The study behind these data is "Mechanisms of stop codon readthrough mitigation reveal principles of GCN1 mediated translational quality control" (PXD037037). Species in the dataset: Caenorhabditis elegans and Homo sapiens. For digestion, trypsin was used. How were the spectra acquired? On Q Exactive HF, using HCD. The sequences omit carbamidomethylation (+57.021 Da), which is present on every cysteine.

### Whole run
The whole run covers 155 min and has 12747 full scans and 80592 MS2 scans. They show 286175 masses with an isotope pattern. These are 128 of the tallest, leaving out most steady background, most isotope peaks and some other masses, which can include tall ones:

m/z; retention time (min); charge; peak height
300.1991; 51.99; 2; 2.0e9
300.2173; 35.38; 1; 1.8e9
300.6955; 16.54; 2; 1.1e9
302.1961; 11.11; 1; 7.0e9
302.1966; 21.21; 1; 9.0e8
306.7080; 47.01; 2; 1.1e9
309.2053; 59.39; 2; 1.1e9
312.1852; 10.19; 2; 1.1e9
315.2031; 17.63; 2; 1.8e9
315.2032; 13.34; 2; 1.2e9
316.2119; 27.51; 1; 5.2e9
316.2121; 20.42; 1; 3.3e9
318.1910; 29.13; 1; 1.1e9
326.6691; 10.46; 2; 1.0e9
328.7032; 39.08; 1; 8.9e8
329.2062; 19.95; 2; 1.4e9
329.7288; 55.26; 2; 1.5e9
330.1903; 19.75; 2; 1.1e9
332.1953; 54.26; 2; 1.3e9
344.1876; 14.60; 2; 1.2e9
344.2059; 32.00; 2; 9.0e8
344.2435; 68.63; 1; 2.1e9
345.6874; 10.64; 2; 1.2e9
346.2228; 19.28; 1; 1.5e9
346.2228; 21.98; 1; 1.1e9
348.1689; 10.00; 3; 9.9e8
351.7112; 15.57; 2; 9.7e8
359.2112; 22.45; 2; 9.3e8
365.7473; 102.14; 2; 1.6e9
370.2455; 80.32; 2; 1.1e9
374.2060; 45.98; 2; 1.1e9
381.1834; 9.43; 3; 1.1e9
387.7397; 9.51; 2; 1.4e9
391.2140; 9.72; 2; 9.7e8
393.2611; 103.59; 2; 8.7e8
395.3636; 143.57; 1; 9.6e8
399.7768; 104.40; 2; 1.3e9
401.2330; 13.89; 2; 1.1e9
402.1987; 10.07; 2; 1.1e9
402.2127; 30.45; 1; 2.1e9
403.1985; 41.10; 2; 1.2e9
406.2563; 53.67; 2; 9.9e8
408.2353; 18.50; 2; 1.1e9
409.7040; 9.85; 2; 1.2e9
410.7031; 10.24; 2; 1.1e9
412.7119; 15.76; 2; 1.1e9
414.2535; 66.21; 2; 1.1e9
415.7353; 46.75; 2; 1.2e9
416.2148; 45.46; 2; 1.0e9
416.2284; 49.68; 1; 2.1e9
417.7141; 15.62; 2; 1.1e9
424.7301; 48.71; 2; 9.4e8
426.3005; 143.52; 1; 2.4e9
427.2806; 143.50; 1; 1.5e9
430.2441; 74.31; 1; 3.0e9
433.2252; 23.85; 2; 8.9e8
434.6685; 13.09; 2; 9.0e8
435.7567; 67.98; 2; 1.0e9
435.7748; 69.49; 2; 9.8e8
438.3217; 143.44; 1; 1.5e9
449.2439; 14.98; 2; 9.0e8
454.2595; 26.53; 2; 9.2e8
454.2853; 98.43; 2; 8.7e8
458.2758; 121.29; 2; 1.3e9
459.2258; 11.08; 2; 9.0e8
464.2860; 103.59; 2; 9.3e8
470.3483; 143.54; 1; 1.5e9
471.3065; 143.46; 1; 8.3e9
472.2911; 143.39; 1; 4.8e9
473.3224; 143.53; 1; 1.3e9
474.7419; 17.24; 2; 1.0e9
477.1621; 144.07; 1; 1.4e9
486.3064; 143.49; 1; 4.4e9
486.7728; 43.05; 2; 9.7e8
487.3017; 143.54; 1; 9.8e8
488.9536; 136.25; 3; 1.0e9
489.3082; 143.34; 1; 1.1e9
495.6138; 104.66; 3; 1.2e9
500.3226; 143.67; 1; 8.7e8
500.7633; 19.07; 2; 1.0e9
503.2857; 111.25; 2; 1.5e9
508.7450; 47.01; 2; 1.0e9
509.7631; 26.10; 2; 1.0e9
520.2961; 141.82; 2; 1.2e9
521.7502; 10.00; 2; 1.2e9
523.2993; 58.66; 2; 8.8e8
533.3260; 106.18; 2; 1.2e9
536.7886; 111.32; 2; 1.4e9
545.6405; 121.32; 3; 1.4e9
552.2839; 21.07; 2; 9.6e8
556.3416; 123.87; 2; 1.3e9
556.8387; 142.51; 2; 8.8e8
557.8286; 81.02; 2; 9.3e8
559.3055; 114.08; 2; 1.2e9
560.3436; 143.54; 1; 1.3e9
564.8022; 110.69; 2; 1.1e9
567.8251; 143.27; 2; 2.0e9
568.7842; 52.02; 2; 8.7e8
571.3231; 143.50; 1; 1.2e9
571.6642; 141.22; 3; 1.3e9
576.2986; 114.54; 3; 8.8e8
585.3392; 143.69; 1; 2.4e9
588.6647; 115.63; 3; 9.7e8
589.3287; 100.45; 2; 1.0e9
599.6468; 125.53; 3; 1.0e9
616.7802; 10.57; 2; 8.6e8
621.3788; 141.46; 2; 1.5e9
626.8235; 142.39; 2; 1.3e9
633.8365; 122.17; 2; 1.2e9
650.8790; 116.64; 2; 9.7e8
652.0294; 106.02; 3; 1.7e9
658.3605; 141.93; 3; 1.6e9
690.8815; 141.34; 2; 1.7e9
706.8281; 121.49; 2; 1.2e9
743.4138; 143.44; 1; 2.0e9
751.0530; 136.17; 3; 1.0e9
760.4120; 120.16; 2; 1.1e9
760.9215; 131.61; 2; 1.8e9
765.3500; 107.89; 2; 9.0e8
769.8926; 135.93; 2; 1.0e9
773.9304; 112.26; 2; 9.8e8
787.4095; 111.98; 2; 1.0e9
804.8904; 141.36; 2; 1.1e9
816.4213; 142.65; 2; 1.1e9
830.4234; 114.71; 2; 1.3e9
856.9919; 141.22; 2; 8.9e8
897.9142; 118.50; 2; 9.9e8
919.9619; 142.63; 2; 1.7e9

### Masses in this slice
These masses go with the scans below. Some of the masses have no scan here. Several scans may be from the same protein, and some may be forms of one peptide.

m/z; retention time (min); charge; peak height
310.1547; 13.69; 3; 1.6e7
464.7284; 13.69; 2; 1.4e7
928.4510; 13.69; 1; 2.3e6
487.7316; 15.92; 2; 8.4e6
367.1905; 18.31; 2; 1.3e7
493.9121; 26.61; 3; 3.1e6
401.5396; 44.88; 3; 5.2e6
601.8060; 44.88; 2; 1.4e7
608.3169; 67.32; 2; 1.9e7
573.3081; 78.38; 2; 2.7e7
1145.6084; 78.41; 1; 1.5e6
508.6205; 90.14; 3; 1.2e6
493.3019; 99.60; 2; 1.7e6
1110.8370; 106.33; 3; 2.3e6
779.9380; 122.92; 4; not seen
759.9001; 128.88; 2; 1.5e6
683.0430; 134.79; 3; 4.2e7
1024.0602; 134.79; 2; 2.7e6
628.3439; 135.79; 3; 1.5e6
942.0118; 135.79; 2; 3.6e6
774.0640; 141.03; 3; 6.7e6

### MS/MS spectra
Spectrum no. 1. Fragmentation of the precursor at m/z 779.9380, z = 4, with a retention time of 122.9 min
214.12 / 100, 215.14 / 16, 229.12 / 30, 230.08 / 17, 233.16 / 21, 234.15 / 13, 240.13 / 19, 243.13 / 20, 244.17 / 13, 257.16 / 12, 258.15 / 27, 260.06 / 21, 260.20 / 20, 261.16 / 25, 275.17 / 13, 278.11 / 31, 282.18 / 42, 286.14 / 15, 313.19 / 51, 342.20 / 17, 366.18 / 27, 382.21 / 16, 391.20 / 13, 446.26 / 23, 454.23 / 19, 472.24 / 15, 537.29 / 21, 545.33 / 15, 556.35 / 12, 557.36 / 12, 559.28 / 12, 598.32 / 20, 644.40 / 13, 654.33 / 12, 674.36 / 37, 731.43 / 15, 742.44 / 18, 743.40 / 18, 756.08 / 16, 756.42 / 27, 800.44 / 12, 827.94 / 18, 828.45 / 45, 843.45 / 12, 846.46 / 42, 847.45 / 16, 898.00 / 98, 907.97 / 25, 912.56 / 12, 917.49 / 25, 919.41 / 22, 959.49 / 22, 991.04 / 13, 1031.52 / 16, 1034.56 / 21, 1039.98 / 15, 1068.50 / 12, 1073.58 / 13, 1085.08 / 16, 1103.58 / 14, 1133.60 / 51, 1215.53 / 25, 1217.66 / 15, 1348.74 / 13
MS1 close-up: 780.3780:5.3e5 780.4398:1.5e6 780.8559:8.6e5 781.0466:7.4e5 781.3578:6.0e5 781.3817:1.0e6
Best match: VNVLSVAPAPTSSVPVIHQQLHQASPAIQK
Probability: 90%
Fragment assignments: y2+ 275.17, y5+ 556.35, y12+ 1348.74, y13++ 743.40, y16++ 898.00, y18++ 991.04, y19++ 1034.56, y20++ 1085.08, y21++ 1133.60, y21+++ 756.08, y23++ 1217.66, b2+ 214.12, b3+ 313.19, y2-H2O+ 257.16, y2-NH3+ 258.15, APA internal 240.13, PAI internal 282.18, PTS internal 286.14, PAPTS internal 454.23, PTSSV internal 472.24

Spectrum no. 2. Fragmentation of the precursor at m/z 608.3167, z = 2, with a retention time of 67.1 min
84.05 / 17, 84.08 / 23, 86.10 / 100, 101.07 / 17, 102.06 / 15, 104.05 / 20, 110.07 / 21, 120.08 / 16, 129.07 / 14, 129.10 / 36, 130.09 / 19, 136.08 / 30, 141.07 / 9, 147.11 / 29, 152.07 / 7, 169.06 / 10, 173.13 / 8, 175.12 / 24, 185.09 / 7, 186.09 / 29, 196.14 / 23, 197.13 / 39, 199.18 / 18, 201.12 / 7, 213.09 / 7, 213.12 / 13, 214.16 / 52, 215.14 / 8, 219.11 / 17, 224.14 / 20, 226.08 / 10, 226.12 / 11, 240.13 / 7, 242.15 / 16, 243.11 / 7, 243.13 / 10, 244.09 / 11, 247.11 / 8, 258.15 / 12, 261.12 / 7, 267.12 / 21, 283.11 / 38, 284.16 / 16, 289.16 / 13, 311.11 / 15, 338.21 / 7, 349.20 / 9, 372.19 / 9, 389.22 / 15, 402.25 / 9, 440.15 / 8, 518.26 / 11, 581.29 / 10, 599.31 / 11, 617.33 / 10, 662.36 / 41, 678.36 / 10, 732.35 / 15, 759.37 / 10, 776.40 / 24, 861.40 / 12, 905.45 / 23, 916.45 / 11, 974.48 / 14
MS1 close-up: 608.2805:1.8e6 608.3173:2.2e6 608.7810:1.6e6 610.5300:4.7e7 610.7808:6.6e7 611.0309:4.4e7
Best match: QLLEDVENQK
Probability: 99%
Fragment assignments: y1+ 147.11, y3+ 389.22, y4+ 518.26, y5+ 617.33, y6+ 732.35, y7+ 861.40, y8+ 974.48, b2+ 242.15, b5+ 599.31, y1-H2O+ 129.10, y1-NH3+ 130.09, y2-NH3+ 258.15, y3-NH3+ 372.19, b2-H2O+ 224.14, b3-NH3+ 338.21, b5-H2O+ 581.29, a1+ 101.07, a2+ 214.16, imm E-H2O 84.05, imm K-NH3 84.08, imm L/I 86.10, imm E 102.06

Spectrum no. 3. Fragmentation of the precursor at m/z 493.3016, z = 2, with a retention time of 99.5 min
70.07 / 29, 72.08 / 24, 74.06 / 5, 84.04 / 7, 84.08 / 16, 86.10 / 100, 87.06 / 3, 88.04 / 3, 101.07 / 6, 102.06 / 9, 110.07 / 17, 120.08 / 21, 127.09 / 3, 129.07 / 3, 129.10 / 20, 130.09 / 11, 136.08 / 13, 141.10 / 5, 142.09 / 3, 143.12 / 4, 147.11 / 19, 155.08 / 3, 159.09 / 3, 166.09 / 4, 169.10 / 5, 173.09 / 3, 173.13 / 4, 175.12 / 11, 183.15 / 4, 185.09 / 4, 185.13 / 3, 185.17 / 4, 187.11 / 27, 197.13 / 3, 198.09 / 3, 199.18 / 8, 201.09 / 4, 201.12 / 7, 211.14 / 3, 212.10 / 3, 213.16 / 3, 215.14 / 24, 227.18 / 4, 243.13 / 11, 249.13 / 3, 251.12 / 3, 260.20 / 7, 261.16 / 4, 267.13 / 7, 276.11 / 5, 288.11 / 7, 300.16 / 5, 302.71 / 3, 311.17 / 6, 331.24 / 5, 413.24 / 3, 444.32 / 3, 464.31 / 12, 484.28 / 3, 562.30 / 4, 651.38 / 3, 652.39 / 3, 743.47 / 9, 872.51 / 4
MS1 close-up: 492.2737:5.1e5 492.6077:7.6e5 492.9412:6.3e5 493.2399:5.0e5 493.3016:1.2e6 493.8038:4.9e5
Best match: LEAEVLALK
Probability: 99%
Fragment assignments: y1+ 147.11, y2+ 260.20, y3+ 331.24, y4+ 444.32, y7+ 743.47, y8+ 872.51, b2+ 243.13, y1-H2O+ 129.10, y1-NH3+ 130.09, a2+ 215.14, AEV internal 300.16, AEVL internal 413.24, imm V 72.08, imm E-H2O 84.04, imm K-NH3 84.08, imm L/I 86.10, imm E 102.06

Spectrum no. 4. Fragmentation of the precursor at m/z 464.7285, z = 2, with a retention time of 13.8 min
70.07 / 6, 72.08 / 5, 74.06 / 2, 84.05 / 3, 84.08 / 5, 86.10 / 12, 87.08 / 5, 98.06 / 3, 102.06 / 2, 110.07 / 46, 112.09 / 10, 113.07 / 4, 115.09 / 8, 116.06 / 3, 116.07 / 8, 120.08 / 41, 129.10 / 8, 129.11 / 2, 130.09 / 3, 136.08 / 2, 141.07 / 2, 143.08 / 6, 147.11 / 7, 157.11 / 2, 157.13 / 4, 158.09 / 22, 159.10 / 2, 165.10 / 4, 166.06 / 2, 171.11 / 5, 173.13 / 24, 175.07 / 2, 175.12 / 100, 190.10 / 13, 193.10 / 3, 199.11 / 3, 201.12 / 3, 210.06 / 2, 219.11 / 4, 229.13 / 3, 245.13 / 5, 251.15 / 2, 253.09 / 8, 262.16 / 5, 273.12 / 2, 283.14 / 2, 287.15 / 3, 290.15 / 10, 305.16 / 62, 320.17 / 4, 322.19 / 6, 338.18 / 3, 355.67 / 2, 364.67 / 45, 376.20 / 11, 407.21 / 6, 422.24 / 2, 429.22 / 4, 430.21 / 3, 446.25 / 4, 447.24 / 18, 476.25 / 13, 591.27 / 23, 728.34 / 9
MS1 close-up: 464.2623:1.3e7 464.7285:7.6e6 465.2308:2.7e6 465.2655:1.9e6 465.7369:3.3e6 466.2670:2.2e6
Best match: SLHDSVDR
Probability: 98%
Fragment assignments: y1+ 175.12, y4+ 476.25, y5+ 591.27, y6+ 728.34, y6++ 364.67, b2+ 201.12, b3+ 338.18, y1-H2O+ 157.11, y1-NH3+ 158.09, y2-NH3+ 273.12, y6-H2O++ 355.67, b3-H2O+ 320.17, a2+ 173.13, LH internal 251.15, HD internal 253.09, imm V 72.08, imm L/I 86.10, imm H 110.07, imm R-NH3 112.09, imm R 129.11

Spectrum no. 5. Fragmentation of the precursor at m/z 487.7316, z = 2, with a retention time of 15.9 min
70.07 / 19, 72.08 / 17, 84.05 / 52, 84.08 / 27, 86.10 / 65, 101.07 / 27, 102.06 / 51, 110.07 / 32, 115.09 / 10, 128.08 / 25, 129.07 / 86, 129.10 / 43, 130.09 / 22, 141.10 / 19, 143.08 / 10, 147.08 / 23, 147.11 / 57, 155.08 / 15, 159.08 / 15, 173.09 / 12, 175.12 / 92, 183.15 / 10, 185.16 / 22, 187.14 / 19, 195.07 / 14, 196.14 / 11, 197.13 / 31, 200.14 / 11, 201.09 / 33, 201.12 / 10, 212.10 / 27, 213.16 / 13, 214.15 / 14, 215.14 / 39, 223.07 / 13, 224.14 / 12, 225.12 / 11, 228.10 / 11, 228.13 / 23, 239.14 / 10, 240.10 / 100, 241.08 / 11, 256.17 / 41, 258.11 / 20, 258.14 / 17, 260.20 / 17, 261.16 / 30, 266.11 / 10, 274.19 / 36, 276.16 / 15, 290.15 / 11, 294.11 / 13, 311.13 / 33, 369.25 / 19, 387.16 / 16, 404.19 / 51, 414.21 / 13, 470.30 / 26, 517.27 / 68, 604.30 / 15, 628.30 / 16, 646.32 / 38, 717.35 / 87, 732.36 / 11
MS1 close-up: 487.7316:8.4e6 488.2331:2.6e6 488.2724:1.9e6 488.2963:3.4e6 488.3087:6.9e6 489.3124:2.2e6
Best match: EQAEINDR
Probability: 99%
Fragment assignments: y1+ 175.12, y2+ 290.15, y3+ 404.19, y4+ 517.27, y5+ 646.32, y6+ 717.35, b2+ 258.11, y3-NH3+ 387.16, y5-H2O+ 628.30, y7-H2O++ 414.21, b2-H2O+ 240.10, b2-NH3+ 241.08, b3-H2O+ 311.13, a1+ 102.06, imm E-H2O 84.05, imm L/I 86.10, imm Q 101.07

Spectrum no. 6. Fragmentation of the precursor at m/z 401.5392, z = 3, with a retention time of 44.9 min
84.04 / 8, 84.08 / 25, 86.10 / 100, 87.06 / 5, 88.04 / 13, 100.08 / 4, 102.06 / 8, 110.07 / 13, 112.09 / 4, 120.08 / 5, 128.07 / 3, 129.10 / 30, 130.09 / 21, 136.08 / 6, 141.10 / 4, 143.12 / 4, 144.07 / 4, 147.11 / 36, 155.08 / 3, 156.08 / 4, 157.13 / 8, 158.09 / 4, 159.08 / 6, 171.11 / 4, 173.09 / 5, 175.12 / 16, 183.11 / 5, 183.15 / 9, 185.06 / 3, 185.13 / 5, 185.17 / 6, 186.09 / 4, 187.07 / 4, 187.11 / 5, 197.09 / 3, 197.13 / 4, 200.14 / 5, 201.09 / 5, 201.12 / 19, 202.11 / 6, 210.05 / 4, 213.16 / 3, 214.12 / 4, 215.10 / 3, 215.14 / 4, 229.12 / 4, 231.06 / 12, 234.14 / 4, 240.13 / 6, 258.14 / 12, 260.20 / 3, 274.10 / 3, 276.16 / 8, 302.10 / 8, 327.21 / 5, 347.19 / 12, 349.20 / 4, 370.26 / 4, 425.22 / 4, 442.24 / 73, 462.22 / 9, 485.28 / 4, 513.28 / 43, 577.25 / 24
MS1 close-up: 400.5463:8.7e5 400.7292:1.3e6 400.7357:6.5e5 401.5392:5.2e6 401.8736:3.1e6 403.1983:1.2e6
Best match: RLGDALDDAEK
Probability: 99%
Fragment assignments: y1+ 147.11, y2+ 276.16, y3+ 347.19, y4+ 462.22, y5+ 577.25, b3+ 327.21, b4+ 442.24, b5+ 513.28, y1-H2O+ 129.10, y1-NH3+ 130.09, y2-H2O+ 258.14, b4-NH3+ 425.22, a5+ 485.28, LG-CO internal 143.12, AL-CO internal 157.13, DA-CO internal 159.08, LG internal 171.11, AE-CO internal 173.09, AL internal 185.13, DA internal 187.07, AE internal 201.09, LD-CO internal 201.12, LD internal 229.12, DD internal 231.06, DDA internal 302.10, imm E-H2O 84.04, imm K-NH3 84.08, imm L/I 86.10, imm D 88.04, imm E 102.06, imm R-NH3 112.09

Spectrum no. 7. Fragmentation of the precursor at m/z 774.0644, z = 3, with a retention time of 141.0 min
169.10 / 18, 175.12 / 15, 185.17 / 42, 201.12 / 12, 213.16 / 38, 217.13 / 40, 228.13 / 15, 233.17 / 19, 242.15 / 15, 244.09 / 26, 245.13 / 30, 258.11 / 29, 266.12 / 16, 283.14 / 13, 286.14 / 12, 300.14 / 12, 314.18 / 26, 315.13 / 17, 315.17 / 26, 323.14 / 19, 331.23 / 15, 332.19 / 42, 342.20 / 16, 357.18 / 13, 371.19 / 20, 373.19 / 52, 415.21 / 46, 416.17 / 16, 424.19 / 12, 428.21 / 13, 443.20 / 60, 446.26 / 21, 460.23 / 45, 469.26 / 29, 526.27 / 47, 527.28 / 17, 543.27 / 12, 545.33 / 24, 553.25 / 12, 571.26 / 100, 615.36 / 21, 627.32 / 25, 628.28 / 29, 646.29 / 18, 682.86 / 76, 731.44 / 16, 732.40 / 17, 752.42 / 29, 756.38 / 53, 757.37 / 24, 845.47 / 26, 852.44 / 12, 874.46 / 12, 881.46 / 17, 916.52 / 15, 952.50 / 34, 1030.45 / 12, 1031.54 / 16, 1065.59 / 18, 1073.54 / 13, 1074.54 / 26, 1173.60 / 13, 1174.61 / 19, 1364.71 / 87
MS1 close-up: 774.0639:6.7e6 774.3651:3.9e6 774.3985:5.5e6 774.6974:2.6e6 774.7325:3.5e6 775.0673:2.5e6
Best match: ATQDALQEVPAMLAEHGLQAAR
Probability: 90%
Fragment assignments: y1+ 175.12, y6+ 615.36, y7+ 752.42, y8+ 881.46, y9+ 952.50, y10+ 1065.59, y13+ 1364.71, y13++ 682.86, y14++ 732.40, y20++ 1074.54, b4+ 416.17, b21++ 1073.54, y16-NH3++ 852.44, b3-H2O+ 283.14, PAM internal 300.14, QDA internal 315.13, QEV internal 357.18, LQE internal 371.19
Likely also present: VLEAGGLDCDMENANSVVDALK [z=3] - b2+ 213.16, y3+ 331.23, b3+ 342.20, y4+ 446.26, b6+ 527.28, y5+ 545.33, y7+ 731.44, y8+ 845.47, y9+ 916.52, b10+ 1030.45

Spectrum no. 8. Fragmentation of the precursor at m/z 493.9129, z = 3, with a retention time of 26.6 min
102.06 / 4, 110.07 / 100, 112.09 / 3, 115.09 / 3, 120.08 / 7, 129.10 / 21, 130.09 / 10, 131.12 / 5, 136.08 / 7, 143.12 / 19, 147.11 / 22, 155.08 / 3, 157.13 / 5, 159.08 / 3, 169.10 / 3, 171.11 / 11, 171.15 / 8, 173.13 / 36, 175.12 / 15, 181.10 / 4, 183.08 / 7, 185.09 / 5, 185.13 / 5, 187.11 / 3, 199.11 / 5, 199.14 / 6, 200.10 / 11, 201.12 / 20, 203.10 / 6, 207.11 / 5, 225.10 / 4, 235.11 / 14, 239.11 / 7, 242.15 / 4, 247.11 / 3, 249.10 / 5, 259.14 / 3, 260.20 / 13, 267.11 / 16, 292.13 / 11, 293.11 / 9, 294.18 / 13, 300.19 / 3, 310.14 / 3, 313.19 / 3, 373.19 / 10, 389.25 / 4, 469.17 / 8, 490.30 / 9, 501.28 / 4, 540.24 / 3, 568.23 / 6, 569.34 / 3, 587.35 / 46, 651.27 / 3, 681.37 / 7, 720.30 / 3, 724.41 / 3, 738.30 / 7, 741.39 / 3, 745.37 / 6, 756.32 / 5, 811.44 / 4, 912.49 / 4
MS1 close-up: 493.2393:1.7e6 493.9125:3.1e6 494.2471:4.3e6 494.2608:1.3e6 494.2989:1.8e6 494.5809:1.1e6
Best match: HESDVTSHPTITR
Probability: 99%
Fragment assignments: y1+ 175.12, y3+ 389.25, y4+ 490.30, y5+ 587.35, y5++ 294.18, y6+ 724.41, y7+ 811.44, y8+ 912.49, b2+ 267.11, b4+ 469.17, b5+ 568.23, b7+ 756.32, y2-NH3+ 259.14, y5-H2O+ 569.34, b2-H2O+ 249.10, b6-H2O+ 651.27, b7-H2O+ 738.30, a2+ 239.11, a5+ 540.24, PT-CO internal 171.11, VT-CO internal 173.13, PT-H2O internal 181.10, PT internal 199.11, VT internal 201.12, SH internal 225.10, imm E 102.06, imm H 110.07, imm R-NH3 112.09

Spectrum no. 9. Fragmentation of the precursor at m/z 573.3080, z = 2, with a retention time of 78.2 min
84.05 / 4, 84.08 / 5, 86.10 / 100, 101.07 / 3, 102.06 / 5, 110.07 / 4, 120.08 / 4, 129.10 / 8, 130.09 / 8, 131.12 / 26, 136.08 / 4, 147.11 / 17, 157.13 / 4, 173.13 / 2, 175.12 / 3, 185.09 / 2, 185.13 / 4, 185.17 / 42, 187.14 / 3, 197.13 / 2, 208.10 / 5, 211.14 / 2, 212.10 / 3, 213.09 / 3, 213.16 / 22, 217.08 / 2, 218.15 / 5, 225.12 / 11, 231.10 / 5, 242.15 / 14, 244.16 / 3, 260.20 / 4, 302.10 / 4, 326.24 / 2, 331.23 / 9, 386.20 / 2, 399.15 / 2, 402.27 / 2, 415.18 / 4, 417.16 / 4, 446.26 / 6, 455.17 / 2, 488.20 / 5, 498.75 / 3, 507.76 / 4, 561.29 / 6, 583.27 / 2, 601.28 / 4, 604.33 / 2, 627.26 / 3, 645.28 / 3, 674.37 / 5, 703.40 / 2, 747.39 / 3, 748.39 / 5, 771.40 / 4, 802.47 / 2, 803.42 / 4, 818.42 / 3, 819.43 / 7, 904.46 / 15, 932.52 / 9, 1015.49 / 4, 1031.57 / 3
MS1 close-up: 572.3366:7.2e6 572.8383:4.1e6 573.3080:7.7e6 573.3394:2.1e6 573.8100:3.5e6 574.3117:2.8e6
Best match: LQTELDDAIK
Probability: 99%
Fragment assignments: y1+ 147.11, y2+ 260.20, y3+ 331.23, y4+ 446.26, y5+ 561.29, y6+ 674.37, y7+ 803.42, y8+ 904.46, b2+ 242.15, y1-H2O+ 129.10, y1-NH3+ 130.09, y9-NH3+ 1015.49, y9-H2O++ 507.76, b2-NH3+ 225.12, AI-CO internal 157.13, AI internal 185.13, TE-H2O internal 213.09, TE internal 231.10, DDA internal 302.10, LDDA internal 415.18, imm E-H2O 84.05, imm K-NH3 84.08, imm L/I 86.10, imm Q 101.07, imm E 102.06

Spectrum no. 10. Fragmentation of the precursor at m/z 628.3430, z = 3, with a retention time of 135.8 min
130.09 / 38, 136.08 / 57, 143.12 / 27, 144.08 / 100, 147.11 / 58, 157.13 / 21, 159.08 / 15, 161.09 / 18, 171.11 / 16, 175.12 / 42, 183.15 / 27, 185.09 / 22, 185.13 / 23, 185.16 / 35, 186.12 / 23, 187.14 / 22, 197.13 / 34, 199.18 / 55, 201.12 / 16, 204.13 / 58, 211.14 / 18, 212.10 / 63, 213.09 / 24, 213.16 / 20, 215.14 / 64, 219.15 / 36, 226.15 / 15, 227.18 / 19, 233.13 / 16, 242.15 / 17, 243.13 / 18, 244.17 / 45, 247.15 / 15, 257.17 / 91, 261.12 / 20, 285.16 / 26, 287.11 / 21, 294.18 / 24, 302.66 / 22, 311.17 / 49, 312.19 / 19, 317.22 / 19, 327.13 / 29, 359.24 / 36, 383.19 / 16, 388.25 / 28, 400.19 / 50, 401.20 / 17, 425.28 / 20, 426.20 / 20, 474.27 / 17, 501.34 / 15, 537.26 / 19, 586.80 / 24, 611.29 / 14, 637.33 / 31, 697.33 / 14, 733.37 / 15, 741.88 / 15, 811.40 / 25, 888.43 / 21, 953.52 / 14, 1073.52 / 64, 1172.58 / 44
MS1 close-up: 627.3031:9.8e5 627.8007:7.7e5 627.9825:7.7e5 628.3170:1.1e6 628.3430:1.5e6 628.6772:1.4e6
Best match: LPTIPSDSSDQLQIAIGK
Probability: 90%
Fragment assignments: y1+ 147.11, y2+ 204.13, y3+ 317.22, y4+ 388.25, y5+ 501.34, b2+ 211.14, b3+ 312.19, b4+ 425.28, y1-NH3+ 130.09, y2-H2O+ 186.12, b3-H2O+ 294.18, a2+ 183.15

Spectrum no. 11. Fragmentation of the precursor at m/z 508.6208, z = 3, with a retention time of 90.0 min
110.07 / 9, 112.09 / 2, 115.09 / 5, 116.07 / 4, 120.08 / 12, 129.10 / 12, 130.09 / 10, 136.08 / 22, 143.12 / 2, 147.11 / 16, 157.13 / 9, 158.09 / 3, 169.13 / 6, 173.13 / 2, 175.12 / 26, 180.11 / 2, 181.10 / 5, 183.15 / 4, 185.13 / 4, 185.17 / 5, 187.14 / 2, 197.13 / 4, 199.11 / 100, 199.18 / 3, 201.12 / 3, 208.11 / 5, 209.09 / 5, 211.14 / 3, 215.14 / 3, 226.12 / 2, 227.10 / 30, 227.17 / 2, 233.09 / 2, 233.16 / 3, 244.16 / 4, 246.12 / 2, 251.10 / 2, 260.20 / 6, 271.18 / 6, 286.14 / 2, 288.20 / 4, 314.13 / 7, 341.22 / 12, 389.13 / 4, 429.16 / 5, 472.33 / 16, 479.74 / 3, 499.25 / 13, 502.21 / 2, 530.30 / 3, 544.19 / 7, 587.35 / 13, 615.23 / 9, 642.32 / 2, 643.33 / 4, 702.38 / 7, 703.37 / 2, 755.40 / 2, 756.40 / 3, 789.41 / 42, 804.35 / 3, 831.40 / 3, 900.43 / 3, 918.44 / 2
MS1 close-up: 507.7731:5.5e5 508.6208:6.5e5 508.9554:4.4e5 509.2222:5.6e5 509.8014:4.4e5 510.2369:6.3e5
Best match: QPPVLSDERIELK
Probability: 90%
Fragment assignments: y1+ 147.11, y2+ 260.20, b2+ 226.12, y1-H2O+ 129.10, y1-NH3+ 130.09, b2-H2O+ 208.11, b2-NH3+ 209.09, imm R-NH3 112.09

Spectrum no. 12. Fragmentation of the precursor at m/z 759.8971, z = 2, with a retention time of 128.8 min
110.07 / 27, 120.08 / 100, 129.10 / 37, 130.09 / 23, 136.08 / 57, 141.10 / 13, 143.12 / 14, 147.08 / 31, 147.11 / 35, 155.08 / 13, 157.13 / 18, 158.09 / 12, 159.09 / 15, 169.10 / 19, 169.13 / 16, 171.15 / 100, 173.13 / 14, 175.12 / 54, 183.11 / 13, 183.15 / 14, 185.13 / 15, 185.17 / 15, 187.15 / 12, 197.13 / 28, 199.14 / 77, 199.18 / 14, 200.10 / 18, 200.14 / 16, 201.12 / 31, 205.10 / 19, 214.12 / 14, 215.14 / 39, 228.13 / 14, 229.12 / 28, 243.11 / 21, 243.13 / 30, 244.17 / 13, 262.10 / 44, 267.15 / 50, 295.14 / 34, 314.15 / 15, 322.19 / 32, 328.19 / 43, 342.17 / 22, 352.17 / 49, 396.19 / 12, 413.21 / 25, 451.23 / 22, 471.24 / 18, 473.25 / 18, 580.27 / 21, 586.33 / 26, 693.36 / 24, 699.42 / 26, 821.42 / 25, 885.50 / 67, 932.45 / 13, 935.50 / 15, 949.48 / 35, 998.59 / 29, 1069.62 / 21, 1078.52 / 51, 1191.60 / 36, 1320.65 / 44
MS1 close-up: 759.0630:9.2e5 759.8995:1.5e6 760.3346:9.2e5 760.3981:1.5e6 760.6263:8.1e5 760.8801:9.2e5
Best match: VVELEQQLEEFR
Probability: 99%
Fragment assignments: y1+ 175.12, y2+ 322.19, y3+ 451.23, y4+ 580.27, y5+ 693.36, y6+ 821.42, y7+ 949.48, y8+ 1078.52, y9+ 1191.60, y10+ 1320.65, b2+ 199.14, b3+ 328.19, y1-NH3+ 158.09, y7-NH3+ 932.45, a2+ 171.15, imm F 120.08

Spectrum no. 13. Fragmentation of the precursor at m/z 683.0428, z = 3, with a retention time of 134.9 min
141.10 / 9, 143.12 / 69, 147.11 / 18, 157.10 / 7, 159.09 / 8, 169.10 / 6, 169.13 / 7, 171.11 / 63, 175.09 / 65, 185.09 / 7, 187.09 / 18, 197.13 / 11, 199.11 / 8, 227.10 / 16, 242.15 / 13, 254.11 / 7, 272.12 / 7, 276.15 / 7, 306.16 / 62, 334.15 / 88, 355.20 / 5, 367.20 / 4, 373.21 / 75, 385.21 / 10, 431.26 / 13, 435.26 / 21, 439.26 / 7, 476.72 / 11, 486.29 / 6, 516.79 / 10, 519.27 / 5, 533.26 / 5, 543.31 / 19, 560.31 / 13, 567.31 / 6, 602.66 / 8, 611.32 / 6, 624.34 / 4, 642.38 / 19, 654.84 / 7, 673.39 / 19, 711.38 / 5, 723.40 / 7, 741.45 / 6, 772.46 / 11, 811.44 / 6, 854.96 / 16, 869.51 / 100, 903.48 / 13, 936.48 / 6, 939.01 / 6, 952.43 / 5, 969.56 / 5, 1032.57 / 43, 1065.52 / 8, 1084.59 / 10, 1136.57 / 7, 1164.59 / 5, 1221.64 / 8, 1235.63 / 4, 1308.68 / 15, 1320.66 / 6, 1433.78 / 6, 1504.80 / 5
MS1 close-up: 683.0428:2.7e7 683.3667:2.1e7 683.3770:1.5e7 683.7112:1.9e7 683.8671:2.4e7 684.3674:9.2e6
Best match: AVAPSSLISHDDLVVGLPEK
Probability: 99%
Fragment assignments: y1+ 147.11, y2+ 276.15, y3+ 373.21, y4+ 486.29, y5+ 543.31, y6+ 642.38, y7+ 741.45, y9+ 969.56, y10+ 1084.59, y11+ 1221.64, y11++ 611.32, y12+ 1308.68, y12++ 654.84, y13++ 711.38, y15++ 811.44, y16++ 854.96, y17++ 903.48, y17+++ 602.66, y18++ 939.01, b2+ 171.11, b3+ 242.15, b15+ 1504.80, y3-H2O+ 355.20, a2+ 143.12, PSS-H2O internal 254.11, PSS internal 272.12, PSSL internal 385.21
Likely also present: FWYPVIEQGVK [z=2] - b2+ 334.15, y4+ 431.26, y5+ 560.31, y6+ 673.39, y7+ 772.46, y8+ 869.51, y9+ 1032.57

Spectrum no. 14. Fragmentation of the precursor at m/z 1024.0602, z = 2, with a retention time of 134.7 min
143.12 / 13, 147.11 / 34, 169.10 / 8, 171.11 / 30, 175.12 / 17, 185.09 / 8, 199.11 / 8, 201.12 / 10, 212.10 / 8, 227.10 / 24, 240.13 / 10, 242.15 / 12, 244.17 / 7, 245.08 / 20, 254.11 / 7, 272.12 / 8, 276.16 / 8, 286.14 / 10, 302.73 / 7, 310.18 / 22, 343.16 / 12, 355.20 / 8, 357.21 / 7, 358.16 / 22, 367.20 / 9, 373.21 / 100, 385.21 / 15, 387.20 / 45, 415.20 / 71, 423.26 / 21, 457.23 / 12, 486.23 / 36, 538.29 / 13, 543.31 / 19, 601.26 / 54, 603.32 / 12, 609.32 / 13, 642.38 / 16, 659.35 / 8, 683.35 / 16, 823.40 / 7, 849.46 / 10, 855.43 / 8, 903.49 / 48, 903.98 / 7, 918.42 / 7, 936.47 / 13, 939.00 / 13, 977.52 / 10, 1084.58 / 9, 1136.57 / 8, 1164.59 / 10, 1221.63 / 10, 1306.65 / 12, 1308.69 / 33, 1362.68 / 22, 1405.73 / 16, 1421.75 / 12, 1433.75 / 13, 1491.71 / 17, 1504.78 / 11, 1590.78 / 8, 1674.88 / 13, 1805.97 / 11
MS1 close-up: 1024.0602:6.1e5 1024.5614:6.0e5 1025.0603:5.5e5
Same neutral mass as scan 13, in a different charge state and at about the same time. Recurring here: scan 13's y3+, y5+, y6+, y10+, y11+, y12+, y17++ and y18++.
Best match: AVAPSSLISHDDLVVGLPEK
Probability: 99%
Fragment assignments: y1+ 147.11, y2+ 276.16, y3+ 373.21, y5+ 543.31, y6+ 642.38, y10+ 1084.58, y11+ 1221.63, y12+ 1308.69, y13+ 1421.75, y17+ 1805.97, y17++ 903.49, y18++ 939.00, b2+ 171.11, b3+ 242.15, b13+ 1306.65, b14+ 1405.73, b15+ 1504.78, b17+ 1674.88, y3-H2O+ 355.20, a2+ 143.12, PSS-H2O internal 254.11, PSS internal 272.12, APSS internal 343.16, PSSL internal 385.21

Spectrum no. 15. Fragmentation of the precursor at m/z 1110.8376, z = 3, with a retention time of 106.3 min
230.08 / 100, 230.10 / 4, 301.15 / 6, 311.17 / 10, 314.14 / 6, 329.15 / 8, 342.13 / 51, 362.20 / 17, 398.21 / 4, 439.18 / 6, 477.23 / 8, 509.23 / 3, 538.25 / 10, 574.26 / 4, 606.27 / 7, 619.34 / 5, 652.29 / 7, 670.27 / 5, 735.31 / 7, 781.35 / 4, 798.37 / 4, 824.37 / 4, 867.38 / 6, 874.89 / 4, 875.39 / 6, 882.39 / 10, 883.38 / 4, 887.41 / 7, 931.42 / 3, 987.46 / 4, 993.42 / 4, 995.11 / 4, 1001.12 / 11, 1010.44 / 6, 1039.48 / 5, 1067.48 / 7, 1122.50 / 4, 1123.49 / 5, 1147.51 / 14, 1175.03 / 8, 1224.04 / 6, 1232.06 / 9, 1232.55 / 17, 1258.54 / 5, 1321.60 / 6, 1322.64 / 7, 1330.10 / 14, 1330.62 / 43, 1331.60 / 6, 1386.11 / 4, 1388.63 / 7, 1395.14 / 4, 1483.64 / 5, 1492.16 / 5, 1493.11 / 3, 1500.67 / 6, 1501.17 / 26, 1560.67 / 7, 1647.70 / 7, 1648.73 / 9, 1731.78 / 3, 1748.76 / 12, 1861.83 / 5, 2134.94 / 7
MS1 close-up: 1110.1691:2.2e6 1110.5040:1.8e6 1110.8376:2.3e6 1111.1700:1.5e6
Best match: DNVPDEPVNSQGSQITSGDLQHQFEEDSQK picked at isotope +2
Probability: 90%
Could also be: DNVPDEPVN[Deamidated]SQGSQITSGDLQHQFEEDSQK picked at isotope +1, 10%
Fragment assignments for the first candidate: y3+ 362.20, y4+ 477.23, y5+ 606.27, y6+ 735.31, y7+ 882.39, y8+ 1010.44, y9+ 1147.51, y9++ 574.26, y11+ 1388.63, y13+ 1560.67, y14+ 1647.70, y14++ 824.37, y15+ 1748.76, y15++ 874.89, y16+ 1861.83, y16++ 931.42, y21++ 1175.03, y22++ 1232.06, y24++ 1330.10, y27++ 1500.67, b2+ 230.08, b3+ 329.15, b6+ 670.27, b10+ 1067.48, b23++ 1224.04, y8-NH3+ 993.42, y10-NH3+ 1258.54, y20-H2O++ 1122.50, y24-NH3++ 1321.60, y25-NH3++ 1386.11, y27-NH3++ 1492.16, a3+ 301.15, NVP internal 311.17, PDE internal 342.13, PVNS internal 398.21, PDEP internal 439.18, PDEPV internal 538.25, PDEPVN internal 652.29, y15++ 13C 875.39, y22++ 13C 1232.55, y27++ 13C 1501.17

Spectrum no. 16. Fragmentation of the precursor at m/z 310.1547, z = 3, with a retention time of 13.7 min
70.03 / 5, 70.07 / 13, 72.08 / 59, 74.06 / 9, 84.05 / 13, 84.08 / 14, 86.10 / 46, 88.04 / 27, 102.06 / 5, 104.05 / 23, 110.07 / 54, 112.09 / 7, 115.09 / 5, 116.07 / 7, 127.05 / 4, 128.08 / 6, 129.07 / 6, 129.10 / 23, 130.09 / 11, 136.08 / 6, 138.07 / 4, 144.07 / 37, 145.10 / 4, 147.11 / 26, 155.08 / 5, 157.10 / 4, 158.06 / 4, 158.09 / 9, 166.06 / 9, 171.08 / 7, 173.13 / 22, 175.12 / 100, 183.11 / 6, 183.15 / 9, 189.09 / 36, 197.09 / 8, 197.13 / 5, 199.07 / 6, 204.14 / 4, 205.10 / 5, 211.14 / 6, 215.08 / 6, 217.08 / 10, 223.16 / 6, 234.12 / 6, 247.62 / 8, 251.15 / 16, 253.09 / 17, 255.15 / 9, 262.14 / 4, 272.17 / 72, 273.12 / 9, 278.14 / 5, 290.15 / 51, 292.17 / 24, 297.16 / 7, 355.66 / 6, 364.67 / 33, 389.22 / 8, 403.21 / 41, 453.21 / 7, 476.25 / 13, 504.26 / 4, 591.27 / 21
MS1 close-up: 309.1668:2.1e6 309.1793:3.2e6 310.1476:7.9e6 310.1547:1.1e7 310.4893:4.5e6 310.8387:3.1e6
Same neutral mass as scan 4, in a different charge state and at about the same time. Recurring here: scan 4's y1+, y4+, y5+ and y6++.
Best match: SLHDSVDR
Probability: 99%
Fragment assignments: y1+ 175.12, y2+ 290.15, y3+ 389.22, y4+ 476.25, y5+ 591.27, y6++ 364.67, b4+ 453.21, y1-NH3+ 158.09, y2-NH3+ 273.12, y6-H2O++ 355.66, b2-H2O+ 183.11, a2+ 173.13, LH-CO internal 223.16, LH internal 251.15, HD internal 253.09, imm V 72.08, imm L/I 86.10, imm D 88.04, imm H 110.07, imm R-NH3 112.09

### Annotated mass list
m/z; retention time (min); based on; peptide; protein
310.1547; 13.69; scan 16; SLHDSVDR; anc-1
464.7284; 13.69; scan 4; SLHDSVDR; anc-1
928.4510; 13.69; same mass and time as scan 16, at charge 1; SLHDSVDR; anc-1
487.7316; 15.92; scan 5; EQAEINDR; anc-1
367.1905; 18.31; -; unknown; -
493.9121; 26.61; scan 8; HESDVTSHPTITR; LisH domain-containing protein (H2L2B2)
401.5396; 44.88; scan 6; RLGDALDDAEK; anc-1
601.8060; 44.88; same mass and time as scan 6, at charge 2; RLGDALDDAEK; anc-1
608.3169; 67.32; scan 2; QLLEDVENQK; anc-1
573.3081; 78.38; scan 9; LQTELDDAIK; anc-1
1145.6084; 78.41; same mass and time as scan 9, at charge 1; LQTELDDAIK; anc-1
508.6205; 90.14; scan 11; QPPVLSDERIELK; anc-1
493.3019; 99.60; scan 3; LEAEVLALK; hcp-1
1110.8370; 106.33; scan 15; DNVPDEPVNSQGSQITSGDLQHQFEEDSQK picked at isotope +2; LisH domain-containing protein (H2L2B2)
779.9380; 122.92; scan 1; VNVLSVAPAPTSSVPVIHQQLHQASPAIQK; LisH domain-containing protein (H2L2B2)
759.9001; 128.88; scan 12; VVELEQQLEEFR; hcp-1
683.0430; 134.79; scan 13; AVAPSSLISHDDLVVGLPEK; anc-1
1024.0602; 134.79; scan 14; AVAPSSLISHDDLVVGLPEK; anc-1
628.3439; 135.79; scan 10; LPTIPSDSSDQLQIAIGK; anc-1
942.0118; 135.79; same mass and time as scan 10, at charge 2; LPTIPSDSSDQLQIAIGK; anc-1
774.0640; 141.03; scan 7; ATQDALQEVPAMLAEHGLQAAR; cox-18

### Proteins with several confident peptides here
- Scans 1, 8 and 15: 3 peptides of LisH domain-containing protein (CELE_F46B6.5, H2L2B2). These scans cover residues 190-249 and 489-501 of its 831 residues.
- Scans 2, 4, 5, 6, 9, 10, 11, 13, 14 and 16: 8 peptides of Nuclear anchorage protein 1 (anc-1, Q9N4M4). These scans cover residues 1858-1870, 2782-2799, 3106-3116, 3273-3280, 3324-3343, 3394-3403, 3551-3558 and 3820-3829 of its 8545 residues.
- Scans 3 and 12: 2 peptides of HoloCentric chromosome binding Protein (hcp-1, O76447). These scans cover residues 418-426 and 500-511 of its 1475 residues.